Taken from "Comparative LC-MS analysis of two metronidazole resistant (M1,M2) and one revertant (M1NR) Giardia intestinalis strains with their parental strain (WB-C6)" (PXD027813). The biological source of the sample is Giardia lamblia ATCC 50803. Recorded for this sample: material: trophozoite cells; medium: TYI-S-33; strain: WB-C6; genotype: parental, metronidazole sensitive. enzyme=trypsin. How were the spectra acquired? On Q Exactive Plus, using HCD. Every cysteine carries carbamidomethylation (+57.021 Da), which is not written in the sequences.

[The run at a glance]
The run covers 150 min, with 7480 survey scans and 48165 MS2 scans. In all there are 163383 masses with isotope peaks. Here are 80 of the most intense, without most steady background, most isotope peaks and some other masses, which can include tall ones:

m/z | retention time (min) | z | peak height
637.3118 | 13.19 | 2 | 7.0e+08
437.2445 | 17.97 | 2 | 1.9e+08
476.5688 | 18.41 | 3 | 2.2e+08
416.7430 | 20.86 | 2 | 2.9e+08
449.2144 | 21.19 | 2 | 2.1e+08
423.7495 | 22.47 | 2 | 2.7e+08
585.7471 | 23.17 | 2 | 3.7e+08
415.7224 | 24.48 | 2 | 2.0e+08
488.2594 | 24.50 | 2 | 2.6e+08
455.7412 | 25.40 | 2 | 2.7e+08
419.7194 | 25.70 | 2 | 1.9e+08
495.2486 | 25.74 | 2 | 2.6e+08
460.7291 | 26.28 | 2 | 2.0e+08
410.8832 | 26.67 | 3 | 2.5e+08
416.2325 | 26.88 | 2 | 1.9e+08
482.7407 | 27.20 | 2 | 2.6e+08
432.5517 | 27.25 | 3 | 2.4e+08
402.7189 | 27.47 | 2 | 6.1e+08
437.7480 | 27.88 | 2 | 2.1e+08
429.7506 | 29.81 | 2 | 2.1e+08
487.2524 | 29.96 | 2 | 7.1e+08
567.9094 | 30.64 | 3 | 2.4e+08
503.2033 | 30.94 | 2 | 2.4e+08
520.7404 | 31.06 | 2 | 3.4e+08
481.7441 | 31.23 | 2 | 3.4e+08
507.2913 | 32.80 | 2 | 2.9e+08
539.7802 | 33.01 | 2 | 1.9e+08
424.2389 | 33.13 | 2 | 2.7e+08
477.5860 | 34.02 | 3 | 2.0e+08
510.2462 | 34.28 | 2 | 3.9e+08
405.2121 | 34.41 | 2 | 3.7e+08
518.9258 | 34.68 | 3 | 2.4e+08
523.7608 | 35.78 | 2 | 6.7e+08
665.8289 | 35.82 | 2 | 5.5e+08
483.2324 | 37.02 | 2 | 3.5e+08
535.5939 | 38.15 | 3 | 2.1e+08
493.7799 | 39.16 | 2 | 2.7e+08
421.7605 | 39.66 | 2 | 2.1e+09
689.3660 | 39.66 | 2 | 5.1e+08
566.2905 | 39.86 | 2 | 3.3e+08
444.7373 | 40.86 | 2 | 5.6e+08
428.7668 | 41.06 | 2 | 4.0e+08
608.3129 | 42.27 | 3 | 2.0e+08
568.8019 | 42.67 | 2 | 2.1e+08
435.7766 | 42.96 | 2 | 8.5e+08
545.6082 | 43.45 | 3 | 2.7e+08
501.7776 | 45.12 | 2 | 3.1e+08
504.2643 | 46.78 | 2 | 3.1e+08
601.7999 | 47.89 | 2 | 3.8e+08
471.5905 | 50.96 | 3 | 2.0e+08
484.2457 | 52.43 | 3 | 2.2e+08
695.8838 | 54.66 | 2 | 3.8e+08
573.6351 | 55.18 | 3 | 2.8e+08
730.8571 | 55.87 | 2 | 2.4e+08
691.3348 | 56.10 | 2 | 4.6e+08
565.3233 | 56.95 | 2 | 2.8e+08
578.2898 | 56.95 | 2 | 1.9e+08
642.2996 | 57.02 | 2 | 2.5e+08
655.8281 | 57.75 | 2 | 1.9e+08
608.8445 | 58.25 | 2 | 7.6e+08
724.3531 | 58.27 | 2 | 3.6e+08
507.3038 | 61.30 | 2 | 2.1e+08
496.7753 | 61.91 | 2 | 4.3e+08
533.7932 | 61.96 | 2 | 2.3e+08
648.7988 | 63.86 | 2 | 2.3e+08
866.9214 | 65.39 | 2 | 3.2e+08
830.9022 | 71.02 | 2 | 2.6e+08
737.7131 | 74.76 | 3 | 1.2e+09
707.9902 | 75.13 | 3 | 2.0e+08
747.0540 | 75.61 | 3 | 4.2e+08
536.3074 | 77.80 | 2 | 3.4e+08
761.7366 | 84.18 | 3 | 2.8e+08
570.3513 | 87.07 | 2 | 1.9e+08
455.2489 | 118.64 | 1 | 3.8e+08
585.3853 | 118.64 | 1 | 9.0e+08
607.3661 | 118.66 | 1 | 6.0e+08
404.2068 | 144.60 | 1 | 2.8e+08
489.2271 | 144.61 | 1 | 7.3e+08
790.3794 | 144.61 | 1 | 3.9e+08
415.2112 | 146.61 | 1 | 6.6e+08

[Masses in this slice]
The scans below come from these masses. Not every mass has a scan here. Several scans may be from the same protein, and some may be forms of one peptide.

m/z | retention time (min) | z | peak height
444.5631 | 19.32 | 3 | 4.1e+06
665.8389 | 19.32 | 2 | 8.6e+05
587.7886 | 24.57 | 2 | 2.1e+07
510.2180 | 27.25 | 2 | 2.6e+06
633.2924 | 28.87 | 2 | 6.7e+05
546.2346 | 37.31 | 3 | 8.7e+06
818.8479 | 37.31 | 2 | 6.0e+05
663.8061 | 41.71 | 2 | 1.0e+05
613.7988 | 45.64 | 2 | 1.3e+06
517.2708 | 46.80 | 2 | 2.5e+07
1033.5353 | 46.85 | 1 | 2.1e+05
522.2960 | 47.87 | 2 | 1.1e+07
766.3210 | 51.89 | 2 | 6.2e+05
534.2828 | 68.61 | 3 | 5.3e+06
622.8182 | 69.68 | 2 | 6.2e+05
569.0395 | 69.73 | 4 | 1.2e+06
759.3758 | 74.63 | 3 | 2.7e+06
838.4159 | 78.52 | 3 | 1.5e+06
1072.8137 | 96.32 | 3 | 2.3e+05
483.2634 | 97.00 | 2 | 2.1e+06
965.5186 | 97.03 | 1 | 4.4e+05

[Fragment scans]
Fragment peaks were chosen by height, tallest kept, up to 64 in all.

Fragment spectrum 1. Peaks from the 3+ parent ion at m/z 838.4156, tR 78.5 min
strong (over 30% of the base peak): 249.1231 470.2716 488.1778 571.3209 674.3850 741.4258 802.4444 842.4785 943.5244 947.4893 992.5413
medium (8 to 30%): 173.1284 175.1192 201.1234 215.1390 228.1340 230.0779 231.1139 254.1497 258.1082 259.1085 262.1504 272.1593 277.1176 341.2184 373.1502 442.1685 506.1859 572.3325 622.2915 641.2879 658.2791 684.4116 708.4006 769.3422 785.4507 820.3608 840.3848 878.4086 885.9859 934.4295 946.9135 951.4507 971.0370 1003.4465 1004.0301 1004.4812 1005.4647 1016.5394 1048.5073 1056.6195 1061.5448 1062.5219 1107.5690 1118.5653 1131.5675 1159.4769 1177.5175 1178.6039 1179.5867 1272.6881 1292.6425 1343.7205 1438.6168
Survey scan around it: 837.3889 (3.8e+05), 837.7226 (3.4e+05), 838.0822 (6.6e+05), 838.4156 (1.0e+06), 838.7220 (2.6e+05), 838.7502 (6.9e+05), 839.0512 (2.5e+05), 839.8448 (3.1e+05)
Peptide matches: unknown

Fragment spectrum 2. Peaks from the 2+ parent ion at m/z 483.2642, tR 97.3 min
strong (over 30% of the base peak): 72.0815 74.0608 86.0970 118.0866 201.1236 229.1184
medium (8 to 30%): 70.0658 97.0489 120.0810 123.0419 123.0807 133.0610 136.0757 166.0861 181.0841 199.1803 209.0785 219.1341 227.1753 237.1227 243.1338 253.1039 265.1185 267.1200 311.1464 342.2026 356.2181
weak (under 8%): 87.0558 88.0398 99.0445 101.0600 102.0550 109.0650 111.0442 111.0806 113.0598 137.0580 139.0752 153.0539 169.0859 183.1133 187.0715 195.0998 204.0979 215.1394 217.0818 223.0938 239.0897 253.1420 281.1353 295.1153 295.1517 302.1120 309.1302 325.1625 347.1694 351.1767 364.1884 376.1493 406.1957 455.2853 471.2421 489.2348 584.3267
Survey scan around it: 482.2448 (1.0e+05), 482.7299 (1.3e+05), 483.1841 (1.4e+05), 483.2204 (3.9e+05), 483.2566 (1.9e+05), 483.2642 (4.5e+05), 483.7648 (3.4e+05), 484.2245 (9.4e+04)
Peptide matches:
#1 DIILEYTV (prob. 85%)
#2 something else (prob. 15%)
Source protein: Ankyrin repeat protein 1 (GL50803_0014859, A8B5K6)
Marked peaks: 72.0815 V immonium, 74.0608 T immonium, 86.0970 L/I immonium, 88.0398 a(1)+, 102.0550 E immonium, 118.0866 y(1)+, 136.0757 Y immonium, 199.1803 II-CO internal, 201.1236 a(2)+, 215.1394 LE-CO internal, 219.1341 y(2)+, 227.1753 II internal, 229.1184 b(2)+, 237.1227 YT-CO internal, 243.1338 LE internal, 265.1185 YT internal, 342.2026 b(3)+, 356.2181 ILE internal, 364.1884 y(3)-H2O+, 406.1957 LEY internal, 455.2853 b(4)+, 584.3267 b(5)+

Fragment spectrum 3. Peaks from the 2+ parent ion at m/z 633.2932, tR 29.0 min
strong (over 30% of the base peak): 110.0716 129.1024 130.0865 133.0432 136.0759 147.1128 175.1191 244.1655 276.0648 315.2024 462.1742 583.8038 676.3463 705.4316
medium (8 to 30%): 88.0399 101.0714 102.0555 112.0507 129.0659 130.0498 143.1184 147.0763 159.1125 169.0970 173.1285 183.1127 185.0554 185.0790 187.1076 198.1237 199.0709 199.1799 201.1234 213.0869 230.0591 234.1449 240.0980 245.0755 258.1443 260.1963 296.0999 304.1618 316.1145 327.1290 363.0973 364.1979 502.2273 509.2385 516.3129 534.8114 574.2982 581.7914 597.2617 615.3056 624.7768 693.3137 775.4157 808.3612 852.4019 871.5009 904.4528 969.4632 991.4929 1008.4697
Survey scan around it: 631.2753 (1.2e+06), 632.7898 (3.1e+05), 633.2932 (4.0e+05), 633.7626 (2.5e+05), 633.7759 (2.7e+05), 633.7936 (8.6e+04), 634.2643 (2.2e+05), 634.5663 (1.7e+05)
Peptide matches:
#1 EQSLSCTEGVR (prob. 50%)
#2 something else (prob. 50%)
Source protein: Uncharacterized protein (GL50803_006452, D3KG56), if the peptide is right
Marked peaks: 101.0714 Q immonium, 102.0555 a(1)+, 133.0432 C(cam) immonium, 175.1191 y(1)+, 240.0980 b(2)-H2O+, 327.1290 b(3)-H2O+, 624.7768 parent-NH3++, 808.3612 y(7)+, 1008.4697 y(9)+

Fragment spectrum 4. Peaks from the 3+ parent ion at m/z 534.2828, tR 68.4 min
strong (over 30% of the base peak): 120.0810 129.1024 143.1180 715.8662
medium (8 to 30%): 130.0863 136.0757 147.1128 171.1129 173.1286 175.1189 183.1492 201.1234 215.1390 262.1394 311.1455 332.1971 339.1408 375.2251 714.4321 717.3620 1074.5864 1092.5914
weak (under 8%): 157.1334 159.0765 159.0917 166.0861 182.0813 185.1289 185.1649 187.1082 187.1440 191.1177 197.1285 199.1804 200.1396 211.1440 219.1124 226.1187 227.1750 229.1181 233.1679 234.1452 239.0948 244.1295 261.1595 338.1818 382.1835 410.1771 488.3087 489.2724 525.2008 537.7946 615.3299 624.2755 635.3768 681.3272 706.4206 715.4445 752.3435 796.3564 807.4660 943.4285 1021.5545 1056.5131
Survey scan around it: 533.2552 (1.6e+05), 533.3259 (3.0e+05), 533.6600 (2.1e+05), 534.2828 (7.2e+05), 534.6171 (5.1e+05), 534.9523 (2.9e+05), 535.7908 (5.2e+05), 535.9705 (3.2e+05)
Peptide matches:
#1 AVSGGHADVTAFLLDK (prob. 99%)
Source protein: Ankyrin repeat protein 1 (GL50803_0014859, A8B5K6)
Marked peaks: 120.0810 F immonium, 129.1024 y(1)-H2O+, 130.0863 y(1)-NH3+, 143.1180 a(2)+, 147.1128 y(1)+, 171.1129 b(2)+, 173.1286 VT-CO internal, 187.1082 VS internal, 191.1177 AF-CO internal, 199.1804 LL-CO internal, 201.1234 VT internal, 219.1124 AF internal, 227.1750 LL internal, 229.1181 LD internal, 244.1295 y(2)-H2O+, 261.1595 FL internal, 262.1394 y(2)+, 332.1971 AFL internal, 339.1408 SGGH internal, 375.2251 y(3)+, 488.3087 y(4)+, 489.2724 FLLD internal, 537.7946 y(10)-H2O++, 615.3299 y(11)++, 635.3768 y(5)+, 706.4206 y(6)+, 715.8662 y(14)++, 807.4660 y(7)+, 1021.5545 y(9)+, 1074.5864 y(10)-H2O+, 1092.5914 y(10)+

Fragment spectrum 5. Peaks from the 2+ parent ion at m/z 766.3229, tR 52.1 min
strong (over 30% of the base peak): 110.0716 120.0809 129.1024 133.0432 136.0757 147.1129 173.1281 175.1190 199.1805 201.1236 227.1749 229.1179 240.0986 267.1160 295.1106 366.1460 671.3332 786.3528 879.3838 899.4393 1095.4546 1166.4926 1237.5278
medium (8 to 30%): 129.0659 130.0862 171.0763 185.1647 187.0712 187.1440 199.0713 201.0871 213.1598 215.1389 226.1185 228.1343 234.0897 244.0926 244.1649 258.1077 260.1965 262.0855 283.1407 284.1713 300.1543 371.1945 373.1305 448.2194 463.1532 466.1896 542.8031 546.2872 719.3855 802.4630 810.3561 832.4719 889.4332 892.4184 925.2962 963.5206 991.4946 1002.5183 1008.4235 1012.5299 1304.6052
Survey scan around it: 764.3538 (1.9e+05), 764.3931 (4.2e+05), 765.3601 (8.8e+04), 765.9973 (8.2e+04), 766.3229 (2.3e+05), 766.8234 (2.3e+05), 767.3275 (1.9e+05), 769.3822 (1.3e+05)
Peptide matches:
#1 MYAASEGNLEMCR (prob. 99%)
Source protein: Ankyrin repeat protein 1 (GL50803_0014859, A8B5K6)
Marked peaks: 133.0432 C(cam) immonium, 136.0757 Y immonium, 175.1190 y(1)+, 267.1160 a(2)+, 295.1106 b(2)+, 366.1460 b(3)+, 466.1896 y(3)+, 879.3838 y(7)+, 1008.4235 y(8)+, 1095.4546 y(9)+, 1166.4926 y(10)+, 1237.5278 y(11)+

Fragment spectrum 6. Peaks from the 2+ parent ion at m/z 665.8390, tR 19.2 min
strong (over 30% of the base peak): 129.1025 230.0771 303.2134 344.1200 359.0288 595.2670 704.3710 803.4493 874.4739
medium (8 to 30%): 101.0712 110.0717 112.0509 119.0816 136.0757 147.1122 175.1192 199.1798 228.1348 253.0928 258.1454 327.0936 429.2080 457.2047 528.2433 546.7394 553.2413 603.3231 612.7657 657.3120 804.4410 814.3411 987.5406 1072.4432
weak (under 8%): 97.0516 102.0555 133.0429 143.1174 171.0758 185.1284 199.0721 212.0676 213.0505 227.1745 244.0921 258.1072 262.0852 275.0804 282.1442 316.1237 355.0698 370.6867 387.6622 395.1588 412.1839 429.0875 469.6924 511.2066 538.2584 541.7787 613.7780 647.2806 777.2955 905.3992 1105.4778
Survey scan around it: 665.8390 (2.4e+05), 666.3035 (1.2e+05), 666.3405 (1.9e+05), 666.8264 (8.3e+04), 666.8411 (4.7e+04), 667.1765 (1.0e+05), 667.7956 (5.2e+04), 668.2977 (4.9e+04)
Peptide matches:
#1 DNNIAVTGQDKR (prob. 50%)
#2 DNNLAVTGQDKR (prob. 50%)
Source protein: Ankyrin repeat protein 1 (GL50803_0014859, A8B5K6)
Marked peaks (first sequence): 101.0712 Q immonium, 175.1192 y(1)+, 185.1284 IA internal, 212.0676 b(2)-H2O+, 213.0505 b(2)-NH3+, 228.1348 NI internal, 230.0771 b(2)+, 244.0921 QD internal, 258.1454 VTG internal, 303.2134 y(2)+, 316.1237 a(3)+, 327.0936 b(3)-NH3+, 344.1200 b(3)+, 429.2080 a(4)+, 457.2047 b(4)+, 528.2433 b(5)+, 603.3231 y(5)+, 704.3710 y(6)+, 803.4493 y(7)+, 874.4739 y(8)+

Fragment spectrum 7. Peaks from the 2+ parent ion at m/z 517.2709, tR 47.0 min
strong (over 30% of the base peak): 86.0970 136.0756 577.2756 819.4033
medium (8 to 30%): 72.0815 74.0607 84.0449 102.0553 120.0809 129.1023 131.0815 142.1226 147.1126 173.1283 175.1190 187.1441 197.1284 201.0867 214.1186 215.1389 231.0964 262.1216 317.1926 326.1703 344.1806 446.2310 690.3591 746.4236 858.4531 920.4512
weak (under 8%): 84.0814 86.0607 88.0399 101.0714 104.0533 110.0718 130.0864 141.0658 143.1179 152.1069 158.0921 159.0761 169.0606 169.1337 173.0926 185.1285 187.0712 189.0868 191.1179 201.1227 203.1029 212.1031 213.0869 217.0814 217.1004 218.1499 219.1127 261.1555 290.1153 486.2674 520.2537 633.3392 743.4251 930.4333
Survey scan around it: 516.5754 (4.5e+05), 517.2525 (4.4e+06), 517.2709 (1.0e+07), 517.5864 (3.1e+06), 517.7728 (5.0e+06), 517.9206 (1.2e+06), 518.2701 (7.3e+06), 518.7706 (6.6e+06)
Peptide matches:
#1 LTELMEAAR (prob. 99%)
Source protein: Ankyrin repeat protein 1 (GL50803_0014859, A8B5K6)
Marked peaks: 74.0607 T immonium, 84.0449 E-H2O immonium, 86.0970 L/I immonium, 102.0553 E immonium, 104.0533 M immonium, 158.0921 y(1)-NH3+, 173.0926 EA-CO internal, 175.1190 y(1)+, 187.1441 a(2)+, 197.1284 b(2)-H2O+, 201.0867 EA internal, 203.1029 TE-CO internal, 213.0869 TE-H2O internal, 215.1389 b(2)+, 231.0964 TE internal, 317.1926 y(3)+, 326.1703 b(3)-H2O+, 344.1806 b(3)+, 446.2310 y(4)+, 577.2756 y(5)+, 690.3591 y(6)+, 819.4033 y(7)+, 920.4512 y(8)+

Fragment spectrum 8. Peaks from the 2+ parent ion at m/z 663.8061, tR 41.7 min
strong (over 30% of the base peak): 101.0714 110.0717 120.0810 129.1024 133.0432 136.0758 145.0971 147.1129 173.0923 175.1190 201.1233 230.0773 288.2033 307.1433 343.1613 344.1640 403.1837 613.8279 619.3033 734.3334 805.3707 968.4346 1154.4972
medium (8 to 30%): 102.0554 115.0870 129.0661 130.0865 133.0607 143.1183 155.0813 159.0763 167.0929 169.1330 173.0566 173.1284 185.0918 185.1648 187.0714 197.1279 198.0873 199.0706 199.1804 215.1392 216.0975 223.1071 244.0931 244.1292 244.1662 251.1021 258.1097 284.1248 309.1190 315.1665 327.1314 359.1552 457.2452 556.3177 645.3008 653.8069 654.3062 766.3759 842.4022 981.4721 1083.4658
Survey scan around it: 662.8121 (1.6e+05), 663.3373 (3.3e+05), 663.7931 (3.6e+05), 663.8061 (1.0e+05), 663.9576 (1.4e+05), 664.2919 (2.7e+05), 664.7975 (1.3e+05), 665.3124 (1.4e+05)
Peptide matches:
#1 TAADYAN[Deamidated]SEDLR (prob. 90%)
Source protein: Ankyrin repeat protein 1 (GL50803_0014859, A8B5K6)
Marked peaks: 102.0554 E immonium, 136.0758 Y immonium, 145.0971 a(2)+, 155.0813 b(2)-H2O+, 173.0923 b(2)+, 175.1190 y(1)+, 244.1292 b(3)+, 258.1097 AAD internal, 288.2033 y(2)+, 359.1552 b(4)+, 403.1837 y(7)++, 619.3033 y(5)+, 734.3334 y(6)+, 805.3707 y(7)+, 968.4346 y(8)+, 1083.4658 y(9)+, 1154.4972 y(10)+

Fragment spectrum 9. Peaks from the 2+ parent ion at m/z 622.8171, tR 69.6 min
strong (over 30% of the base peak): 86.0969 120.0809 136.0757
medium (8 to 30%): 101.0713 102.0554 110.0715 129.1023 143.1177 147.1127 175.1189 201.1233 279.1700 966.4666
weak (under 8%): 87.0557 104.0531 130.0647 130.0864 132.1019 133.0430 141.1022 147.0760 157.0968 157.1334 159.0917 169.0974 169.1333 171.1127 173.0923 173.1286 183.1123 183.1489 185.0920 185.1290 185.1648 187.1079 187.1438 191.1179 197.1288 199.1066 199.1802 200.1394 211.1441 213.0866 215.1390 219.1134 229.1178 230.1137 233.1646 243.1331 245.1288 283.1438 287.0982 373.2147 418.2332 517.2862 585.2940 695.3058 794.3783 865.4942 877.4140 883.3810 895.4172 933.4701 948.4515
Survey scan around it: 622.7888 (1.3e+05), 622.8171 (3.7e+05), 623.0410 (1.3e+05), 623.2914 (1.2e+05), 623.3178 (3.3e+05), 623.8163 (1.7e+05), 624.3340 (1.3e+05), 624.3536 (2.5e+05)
Compared with scan 4, this peptide measures about 356.21 Da lighter. Recurring here: scan 4's b(2)+. Shifted by that mass: scan 4's y(4)+ to 132.1019 (y(1)+ here), y(5)+ to 279.1700 (y(2)+ here).
Peptide matches:
#1 AVSGGHADVTAFL (prob. 75%)
#2 something else (prob. 25%)
Source protein: Ankyrin repeat protein 1 (GL50803_0014859, A8B5K6), if the peptide is right
Marked peaks: 86.0969 L/I immonium, 110.0715 H immonium, 120.0809 F immonium, 132.1019 y(1)+, 143.1177 a(2)+, 169.0974 VS-H2O internal, 171.1127 b(2)+, 173.0923 TA internal, 173.1286 VT-CO internal, 183.1123 VT-H2O internal, 187.1079 VS internal, 191.1179 AF-CO internal, 201.1233 VT internal, 219.1134 AF internal, 279.1700 y(2)+, 695.3058 b(8)+, 794.3783 b(9)+, 877.4140 b(10)-H2O+, 895.4172 b(10)+, 948.4515 b(11)-H2O+, 966.4666 b(11)+

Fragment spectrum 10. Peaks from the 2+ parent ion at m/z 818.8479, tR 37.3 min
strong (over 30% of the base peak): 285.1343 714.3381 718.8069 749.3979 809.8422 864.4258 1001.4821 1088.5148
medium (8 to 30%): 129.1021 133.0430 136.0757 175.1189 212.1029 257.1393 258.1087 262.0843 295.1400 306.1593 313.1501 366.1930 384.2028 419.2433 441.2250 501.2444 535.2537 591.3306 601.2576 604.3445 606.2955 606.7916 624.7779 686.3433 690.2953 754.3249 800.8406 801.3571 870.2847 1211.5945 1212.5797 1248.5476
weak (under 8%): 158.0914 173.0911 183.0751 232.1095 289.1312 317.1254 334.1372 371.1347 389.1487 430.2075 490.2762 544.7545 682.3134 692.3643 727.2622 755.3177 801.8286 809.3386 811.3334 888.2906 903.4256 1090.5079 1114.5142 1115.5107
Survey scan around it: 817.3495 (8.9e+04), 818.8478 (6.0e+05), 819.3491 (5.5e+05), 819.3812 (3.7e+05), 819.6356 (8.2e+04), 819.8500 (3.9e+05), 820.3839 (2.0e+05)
Peptide matches:
#1 EAGMCSHDGTTALMR (prob. 99%)
Source protein: Ankyrin repeat protein 1 (GL50803_0014859, A8B5K6)
Marked peaks: 133.0430 C(cam) immonium, 158.0914 y(1)-NH3+, 173.0911 a(2)+, 175.1189 y(1)+, 183.0751 b(2)-H2O+, 258.1087 b(3)+, 289.1312 y(2)-NH3+, 306.1593 y(2)+, 366.1930 y(7)-H2O++, 371.1347 b(4)-H2O+, 389.1487 b(4)+, 419.2433 y(3)+, 490.2762 y(4)+, 501.2444 y(9)++, 591.3306 y(5)+, 624.7779 y(11)++, 690.2953 y(12)++, 718.8069 y(13)++, 749.3979 y(7)+, 754.3249 y(14)++, 809.8422 parent-H2O++, 864.4258 y(8)+, 870.2847 b(8)-H2O+, 888.2906 b(8)+, 1001.4821 y(9)+, 1088.5148 y(10)+, 1248.5476 y(11)+

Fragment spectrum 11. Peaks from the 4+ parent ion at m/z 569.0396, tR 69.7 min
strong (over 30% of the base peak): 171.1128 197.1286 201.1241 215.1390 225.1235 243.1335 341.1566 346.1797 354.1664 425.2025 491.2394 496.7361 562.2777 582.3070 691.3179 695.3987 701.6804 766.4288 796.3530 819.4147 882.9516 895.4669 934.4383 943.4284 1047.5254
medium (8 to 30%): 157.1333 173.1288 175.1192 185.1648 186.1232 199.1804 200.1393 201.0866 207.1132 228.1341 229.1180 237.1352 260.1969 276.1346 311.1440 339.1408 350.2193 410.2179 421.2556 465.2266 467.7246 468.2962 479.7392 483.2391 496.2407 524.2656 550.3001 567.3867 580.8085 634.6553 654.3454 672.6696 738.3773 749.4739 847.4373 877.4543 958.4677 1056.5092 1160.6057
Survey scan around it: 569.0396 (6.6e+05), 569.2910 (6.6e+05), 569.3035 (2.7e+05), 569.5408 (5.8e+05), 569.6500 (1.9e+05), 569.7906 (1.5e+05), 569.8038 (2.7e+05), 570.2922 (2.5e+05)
Relative to scan 4, this peptide measures about 672.30 Da heavier. Shared peaks include scan 4's b(2)+. Moved by the same mass: that scan's y(1)+ to 819.4147 (y(7)+ here), y(2)+ to 934.4383 (y(8)+ here), y(3)+ to 1047.5254 (y(9)+ here), y(4)+ to 1160.6057 (y(10)+ here).
Peptide matches:
#1 AVSGGHADVTAFLLDKEAGMQR (prob. 99%)
Source protein: Ankyrin repeat protein 1 (GL50803_0014859, A8B5K6)
Marked peaks: 171.1128 b(2)+, 175.1192 y(1)+, 339.1408 SGGH internal, 467.7246 y(8)++, 491.2394 y(4)+, 524.2656 y(9)++, 562.2777 y(5)+, 580.8085 y(10)++, 634.6553 y(17)+++, 654.3454 y(11)++, 672.6696 y(19)+++, 691.3179 y(6)+, 701.6804 y(20)+++, 819.4147 y(7)+, 847.4373 y(15)++, 882.9516 y(16)++, 934.4383 y(8)+, 1047.5254 y(9)+, 1160.6057 y(10)+

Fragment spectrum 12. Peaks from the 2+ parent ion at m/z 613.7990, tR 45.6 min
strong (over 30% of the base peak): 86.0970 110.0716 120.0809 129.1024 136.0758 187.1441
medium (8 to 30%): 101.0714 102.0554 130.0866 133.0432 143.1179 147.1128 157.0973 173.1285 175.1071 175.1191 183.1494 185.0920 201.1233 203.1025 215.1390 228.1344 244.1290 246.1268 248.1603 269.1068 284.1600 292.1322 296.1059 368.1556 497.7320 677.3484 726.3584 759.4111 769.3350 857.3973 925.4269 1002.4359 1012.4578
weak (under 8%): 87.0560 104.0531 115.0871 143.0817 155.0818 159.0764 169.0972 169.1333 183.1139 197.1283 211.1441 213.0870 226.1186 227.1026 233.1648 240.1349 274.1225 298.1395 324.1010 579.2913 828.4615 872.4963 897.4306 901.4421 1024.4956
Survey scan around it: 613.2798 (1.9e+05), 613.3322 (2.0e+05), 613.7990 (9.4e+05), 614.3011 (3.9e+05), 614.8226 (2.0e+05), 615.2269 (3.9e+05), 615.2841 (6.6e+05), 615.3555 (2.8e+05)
Peptide matches:
#1 TIDGYGGSLDTK (prob. 90%)
Source protein: Uncharacterized protein (GL50803_0021342, A8BGK2)
Marked peaks: 86.0970 L/I immonium, 129.1024 y(1)-H2O+, 130.0866 y(1)-NH3+, 136.0758 Y immonium, 147.1128 y(1)+, 187.1441 a(2)+, 197.1283 b(2)-H2O+, 215.1390 b(2)+, 248.1603 y(2)+, 497.7320 y(10)-H2O++, 677.3484 y(7)+, 897.4306 y(9)+, 1012.4578 y(10)+
Another precursor seems to contribute: TEHMFFAADR, charge 2, m/z 612.78; its peaks: 175.1191 y(1)+, 368.1556 b(3)+, 579.2913 y(5)+, 726.3584 y(6)+, 857.3973 y(7)+

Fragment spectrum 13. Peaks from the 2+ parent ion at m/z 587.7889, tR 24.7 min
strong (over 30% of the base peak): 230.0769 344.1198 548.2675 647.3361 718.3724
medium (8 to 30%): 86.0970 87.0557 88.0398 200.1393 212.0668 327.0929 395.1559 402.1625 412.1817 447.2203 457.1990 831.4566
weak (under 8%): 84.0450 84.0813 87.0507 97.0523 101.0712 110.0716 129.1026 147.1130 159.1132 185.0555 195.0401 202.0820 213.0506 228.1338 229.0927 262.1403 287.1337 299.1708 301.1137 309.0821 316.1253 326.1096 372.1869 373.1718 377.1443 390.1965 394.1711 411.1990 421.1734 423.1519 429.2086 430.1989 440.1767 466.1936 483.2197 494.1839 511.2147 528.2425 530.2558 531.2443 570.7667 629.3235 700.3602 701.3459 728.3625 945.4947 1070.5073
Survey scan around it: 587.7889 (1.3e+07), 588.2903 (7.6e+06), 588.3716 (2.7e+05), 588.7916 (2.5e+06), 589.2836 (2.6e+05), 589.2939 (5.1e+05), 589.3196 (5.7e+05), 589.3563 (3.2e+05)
Peptide matches:
#1 DNNIAVTGQDK (prob. 50%)
#2 DNNLAVTGQDK (prob. 50%)
Source protein: Ankyrin repeat protein 1 (GL50803_0014859, A8B5K6)
Marked peaks (first sequence): 84.0450 Q-NH3 immonium, 84.0813 K-NH3 immonium, 86.0970 L/I immonium, 87.0557 N immonium, 88.0398 a(1)+, 101.0712 Q immonium, 129.1026 y(1)-H2O+, 147.1130 y(1)+, 200.1393 NI-CO internal, 202.0820 a(2)+, 212.0668 b(2)-H2O+, 213.0506 b(2)-NH3+, 228.1338 NI internal, 229.0927 NN internal, 230.0769 b(2)+, 262.1403 y(2)+, 287.1337 TGQ internal, 299.1708 NIA internal, 301.1137 GQD internal, 316.1253 a(3)+, 326.1096 b(3)-H2O+, 327.0929 b(3)-NH3+, 344.1198 b(3)+, 372.1869 y(3)-H2O+, 373.1718 y(3)-NH3+, 390.1965 y(3)+, 402.1625 TGQD internal, 429.2086 y(4)-H2O+, 440.1767 b(4)-NH3+, 447.2203 y(4)+, 457.1990 b(4)+, 511.2147 b(5)-NH3+, 528.2425 b(5)+, 530.2558 y(5)-H2O+, 531.2443 y(5)-NH3+, 548.2675 y(5)+, 629.3235 y(6)-H2O+, 647.3361 y(6)+, 700.3602 y(7)-H2O+, 701.3459 y(7)-NH3+, 718.3724 y(7)+, 728.3625 b(7)+, 831.4566 y(8)+, 945.4947 y(9)+

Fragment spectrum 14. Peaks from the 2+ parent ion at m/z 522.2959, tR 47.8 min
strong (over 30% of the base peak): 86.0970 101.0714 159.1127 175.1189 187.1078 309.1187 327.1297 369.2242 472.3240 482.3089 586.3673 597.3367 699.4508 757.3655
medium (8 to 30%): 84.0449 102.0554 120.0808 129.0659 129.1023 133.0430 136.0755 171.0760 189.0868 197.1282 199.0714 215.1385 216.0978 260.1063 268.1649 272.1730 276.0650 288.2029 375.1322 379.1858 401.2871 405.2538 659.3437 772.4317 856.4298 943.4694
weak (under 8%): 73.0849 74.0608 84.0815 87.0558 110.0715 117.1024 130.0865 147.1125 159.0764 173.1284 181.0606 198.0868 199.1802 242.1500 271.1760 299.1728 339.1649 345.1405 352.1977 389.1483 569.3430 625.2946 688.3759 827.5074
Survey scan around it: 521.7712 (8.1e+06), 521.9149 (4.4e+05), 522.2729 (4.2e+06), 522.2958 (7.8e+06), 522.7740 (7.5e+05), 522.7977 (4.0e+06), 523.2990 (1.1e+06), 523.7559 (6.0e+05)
Peptide matches:
#1 ESQINAIIR (prob. 99%)
Source protein: Ankyrin repeat protein 1 (GL50803_0014859, A8B5K6)
Marked peaks: 84.0449 E-H2O immonium, 86.0970 L/I immonium, 87.0558 N immonium, 101.0714 Q immonium, 102.0554 a(1)+, 175.1189 y(1)+, 189.0868 a(2)+, 199.0714 b(2)-H2O+, 271.1760 y(2)-NH3+, 288.2029 y(2)+, 299.1728 INA internal, 327.1297 b(3)-H2O+, 345.1405 b(3)+, 401.2871 y(3)+, 472.3240 y(4)+, 569.3430 y(5)-NH3+, 586.3673 y(5)+, 625.2946 b(6)-H2O+, 699.4508 y(6)+, 827.5074 y(7)+
Another precursor seems to contribute: VSVCDIPPR, charge 2, m/z 521.77; its peaks: 187.1078 b(2)+, 272.1730 y(2)+, 369.2242 y(3)+, 482.3089 y(4)+, 597.3367 y(5)+, 757.3655 y(6)+, 856.4298 y(7)+, 943.4694 y(8)+

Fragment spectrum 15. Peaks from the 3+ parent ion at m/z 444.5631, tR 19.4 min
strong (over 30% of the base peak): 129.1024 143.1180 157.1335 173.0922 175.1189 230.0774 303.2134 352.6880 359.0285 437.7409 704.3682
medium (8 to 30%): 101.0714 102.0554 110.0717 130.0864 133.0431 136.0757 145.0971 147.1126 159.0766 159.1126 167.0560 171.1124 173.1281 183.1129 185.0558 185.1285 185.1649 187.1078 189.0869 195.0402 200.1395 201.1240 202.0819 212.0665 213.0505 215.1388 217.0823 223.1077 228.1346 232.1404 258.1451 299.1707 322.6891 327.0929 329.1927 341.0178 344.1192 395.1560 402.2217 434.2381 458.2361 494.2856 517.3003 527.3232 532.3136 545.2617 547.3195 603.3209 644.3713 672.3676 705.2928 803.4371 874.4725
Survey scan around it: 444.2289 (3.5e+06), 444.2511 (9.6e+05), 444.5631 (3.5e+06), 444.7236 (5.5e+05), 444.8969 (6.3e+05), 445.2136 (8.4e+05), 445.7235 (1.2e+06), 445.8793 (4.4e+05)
Peptide matches:
#1 DNNIAVTGQDKR via the M+1 peak (prob. 50%)
#2 DNNLAVTGQDKR via the M+1 peak (prob. 50%)
Source protein: Ankyrin repeat protein 1 (GL50803_0014859, A8B5K6)
Marked peaks (first sequence): 101.0714 Q immonium, 175.1189 y(1)+, 202.0819 a(2)+, 212.0665 b(2)-H2O+, 213.0505 b(2)-NH3+, 230.0774 b(2)+, 258.1451 VTG internal, 299.1707 NIA internal, 303.2134 y(2)+, 327.0929 b(3)-NH3+, 344.1192 b(3)+, 352.6880 y(6)++, 402.2217 y(7)++, 437.7409 y(8)++, 494.2856 y(9)++, 603.3209 y(5)+, 704.3682 y(6)+, 803.4371 y(7)+, 874.4725 y(8)+

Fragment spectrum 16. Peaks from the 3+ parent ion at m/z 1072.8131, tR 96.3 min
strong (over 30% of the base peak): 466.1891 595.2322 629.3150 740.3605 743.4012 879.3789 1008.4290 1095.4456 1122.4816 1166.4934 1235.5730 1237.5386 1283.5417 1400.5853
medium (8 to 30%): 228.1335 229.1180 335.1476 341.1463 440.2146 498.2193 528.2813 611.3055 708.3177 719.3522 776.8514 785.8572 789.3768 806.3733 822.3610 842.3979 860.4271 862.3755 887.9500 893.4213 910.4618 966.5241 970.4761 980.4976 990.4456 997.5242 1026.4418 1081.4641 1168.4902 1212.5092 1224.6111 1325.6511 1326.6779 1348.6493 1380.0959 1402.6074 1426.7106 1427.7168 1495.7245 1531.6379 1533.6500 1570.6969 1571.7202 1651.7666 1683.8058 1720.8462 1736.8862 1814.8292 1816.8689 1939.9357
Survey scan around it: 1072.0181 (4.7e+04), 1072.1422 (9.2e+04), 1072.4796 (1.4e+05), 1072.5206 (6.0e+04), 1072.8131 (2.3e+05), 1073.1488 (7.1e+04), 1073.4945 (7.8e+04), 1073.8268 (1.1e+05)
Peptide matches:
#1 IDVQGGLQDDHGYTALMYAASEGNLEMCR via the M+2 peak (prob. 99%)
Source protein: Ankyrin repeat protein 1 (GL50803_0014859, A8B5K6)
Marked peaks: 228.1335 VQ internal, 229.1180 b(2)+, 335.1476 y(2)+, 466.1891 y(3)+, 595.2322 y(4)+, 708.3177 y(5)+, 776.8514 b(15)-H2O++, 785.8572 b(15)++, 822.3610 y(6)+, 842.3979 b(16)++, 879.3789 y(7)+, 990.4456 y(17)++, 1008.4290 y(8)+, 1095.4456 y(9)+, 1166.4934 y(10)+, 1235.5730 b(12)+, 1237.5386 y(11)+, 1380.0959 y(25)++, 1400.5853 y(12)+, 1531.6379 y(13)+, 1570.6969 b(15)+, 1683.8058 b(16)+, 1814.8292 b(17)+

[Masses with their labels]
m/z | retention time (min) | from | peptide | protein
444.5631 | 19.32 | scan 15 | DNNIAVTGQDKR via the M+1 peak (I or L uncertain) | Ankyrin repeat protein 1 (A8B5K6)
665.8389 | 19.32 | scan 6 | DNNIAVTGQDKR (I or L uncertain) | Ankyrin repeat protein 1 (A8B5K6)
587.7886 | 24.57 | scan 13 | DNNIAVTGQDK (I or L uncertain) | Ankyrin repeat protein 1 (A8B5K6)
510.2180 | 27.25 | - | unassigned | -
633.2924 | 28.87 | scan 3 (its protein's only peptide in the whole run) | EQSLSCTEGVR (uncertain) | Uncharacterized protein (D3KG56), if the peptide is right (rests on one peptide)
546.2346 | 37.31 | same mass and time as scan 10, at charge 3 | EAGMCSHDGTTALMR | Ankyrin repeat protein 1 (A8B5K6)
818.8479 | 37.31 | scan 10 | EAGMCSHDGTTALMR | Ankyrin repeat protein 1 (A8B5K6)
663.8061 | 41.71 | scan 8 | TAADYAN[Deamidated]SEDLR | Ankyrin repeat protein 1 (A8B5K6)
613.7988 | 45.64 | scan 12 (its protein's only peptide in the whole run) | TIDGYGGSLDTK | Uncharacterized protein (A8BGK2) (rests on one peptide)
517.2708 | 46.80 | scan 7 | LTELMEAAR | Ankyrin repeat protein 1 (A8B5K6)
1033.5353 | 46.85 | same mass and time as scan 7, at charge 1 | LTELMEAAR | Ankyrin repeat protein 1 (A8B5K6)
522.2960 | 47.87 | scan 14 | ESQINAIIR | Ankyrin repeat protein 1 (A8B5K6)
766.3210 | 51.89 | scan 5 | MYAASEGNLEMCR | Ankyrin repeat protein 1 (A8B5K6)
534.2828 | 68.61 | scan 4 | AVSGGHADVTAFLLDK | Ankyrin repeat protein 1 (A8B5K6)
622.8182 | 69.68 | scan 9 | AVSGGHADVTAFL (uncertain) | Ankyrin repeat protein 1 (A8B5K6), if the peptide is right
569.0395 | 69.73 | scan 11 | AVSGGHADVTAFLLDKEAGMQR | Ankyrin repeat protein 1 (A8B5K6)
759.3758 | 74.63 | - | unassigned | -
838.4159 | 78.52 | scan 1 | unassigned | -
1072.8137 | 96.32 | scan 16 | IDVQGGLQDDHGYTALMYAASEGNLEMCR via the M+2 peak | Ankyrin repeat protein 1 (A8B5K6)
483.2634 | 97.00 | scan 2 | DIILEYTV | Ankyrin repeat protein 1 (A8B5K6)
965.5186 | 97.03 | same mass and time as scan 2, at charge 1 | DIILEYTV | Ankyrin repeat protein 1 (A8B5K6)

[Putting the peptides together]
- Scans 2, 4, 5, 6, 7, 8, 10, 11, 13, 14, 15 and 16: 11 peptides of Ankyrin repeat protein 1 (GL50803_0014859, A8B5K6). These scans cover residues 639-647, 729-740, 744-752, 763-791, 797-833 and 906-925 of its 925 residues. Scan 9 may belong here too.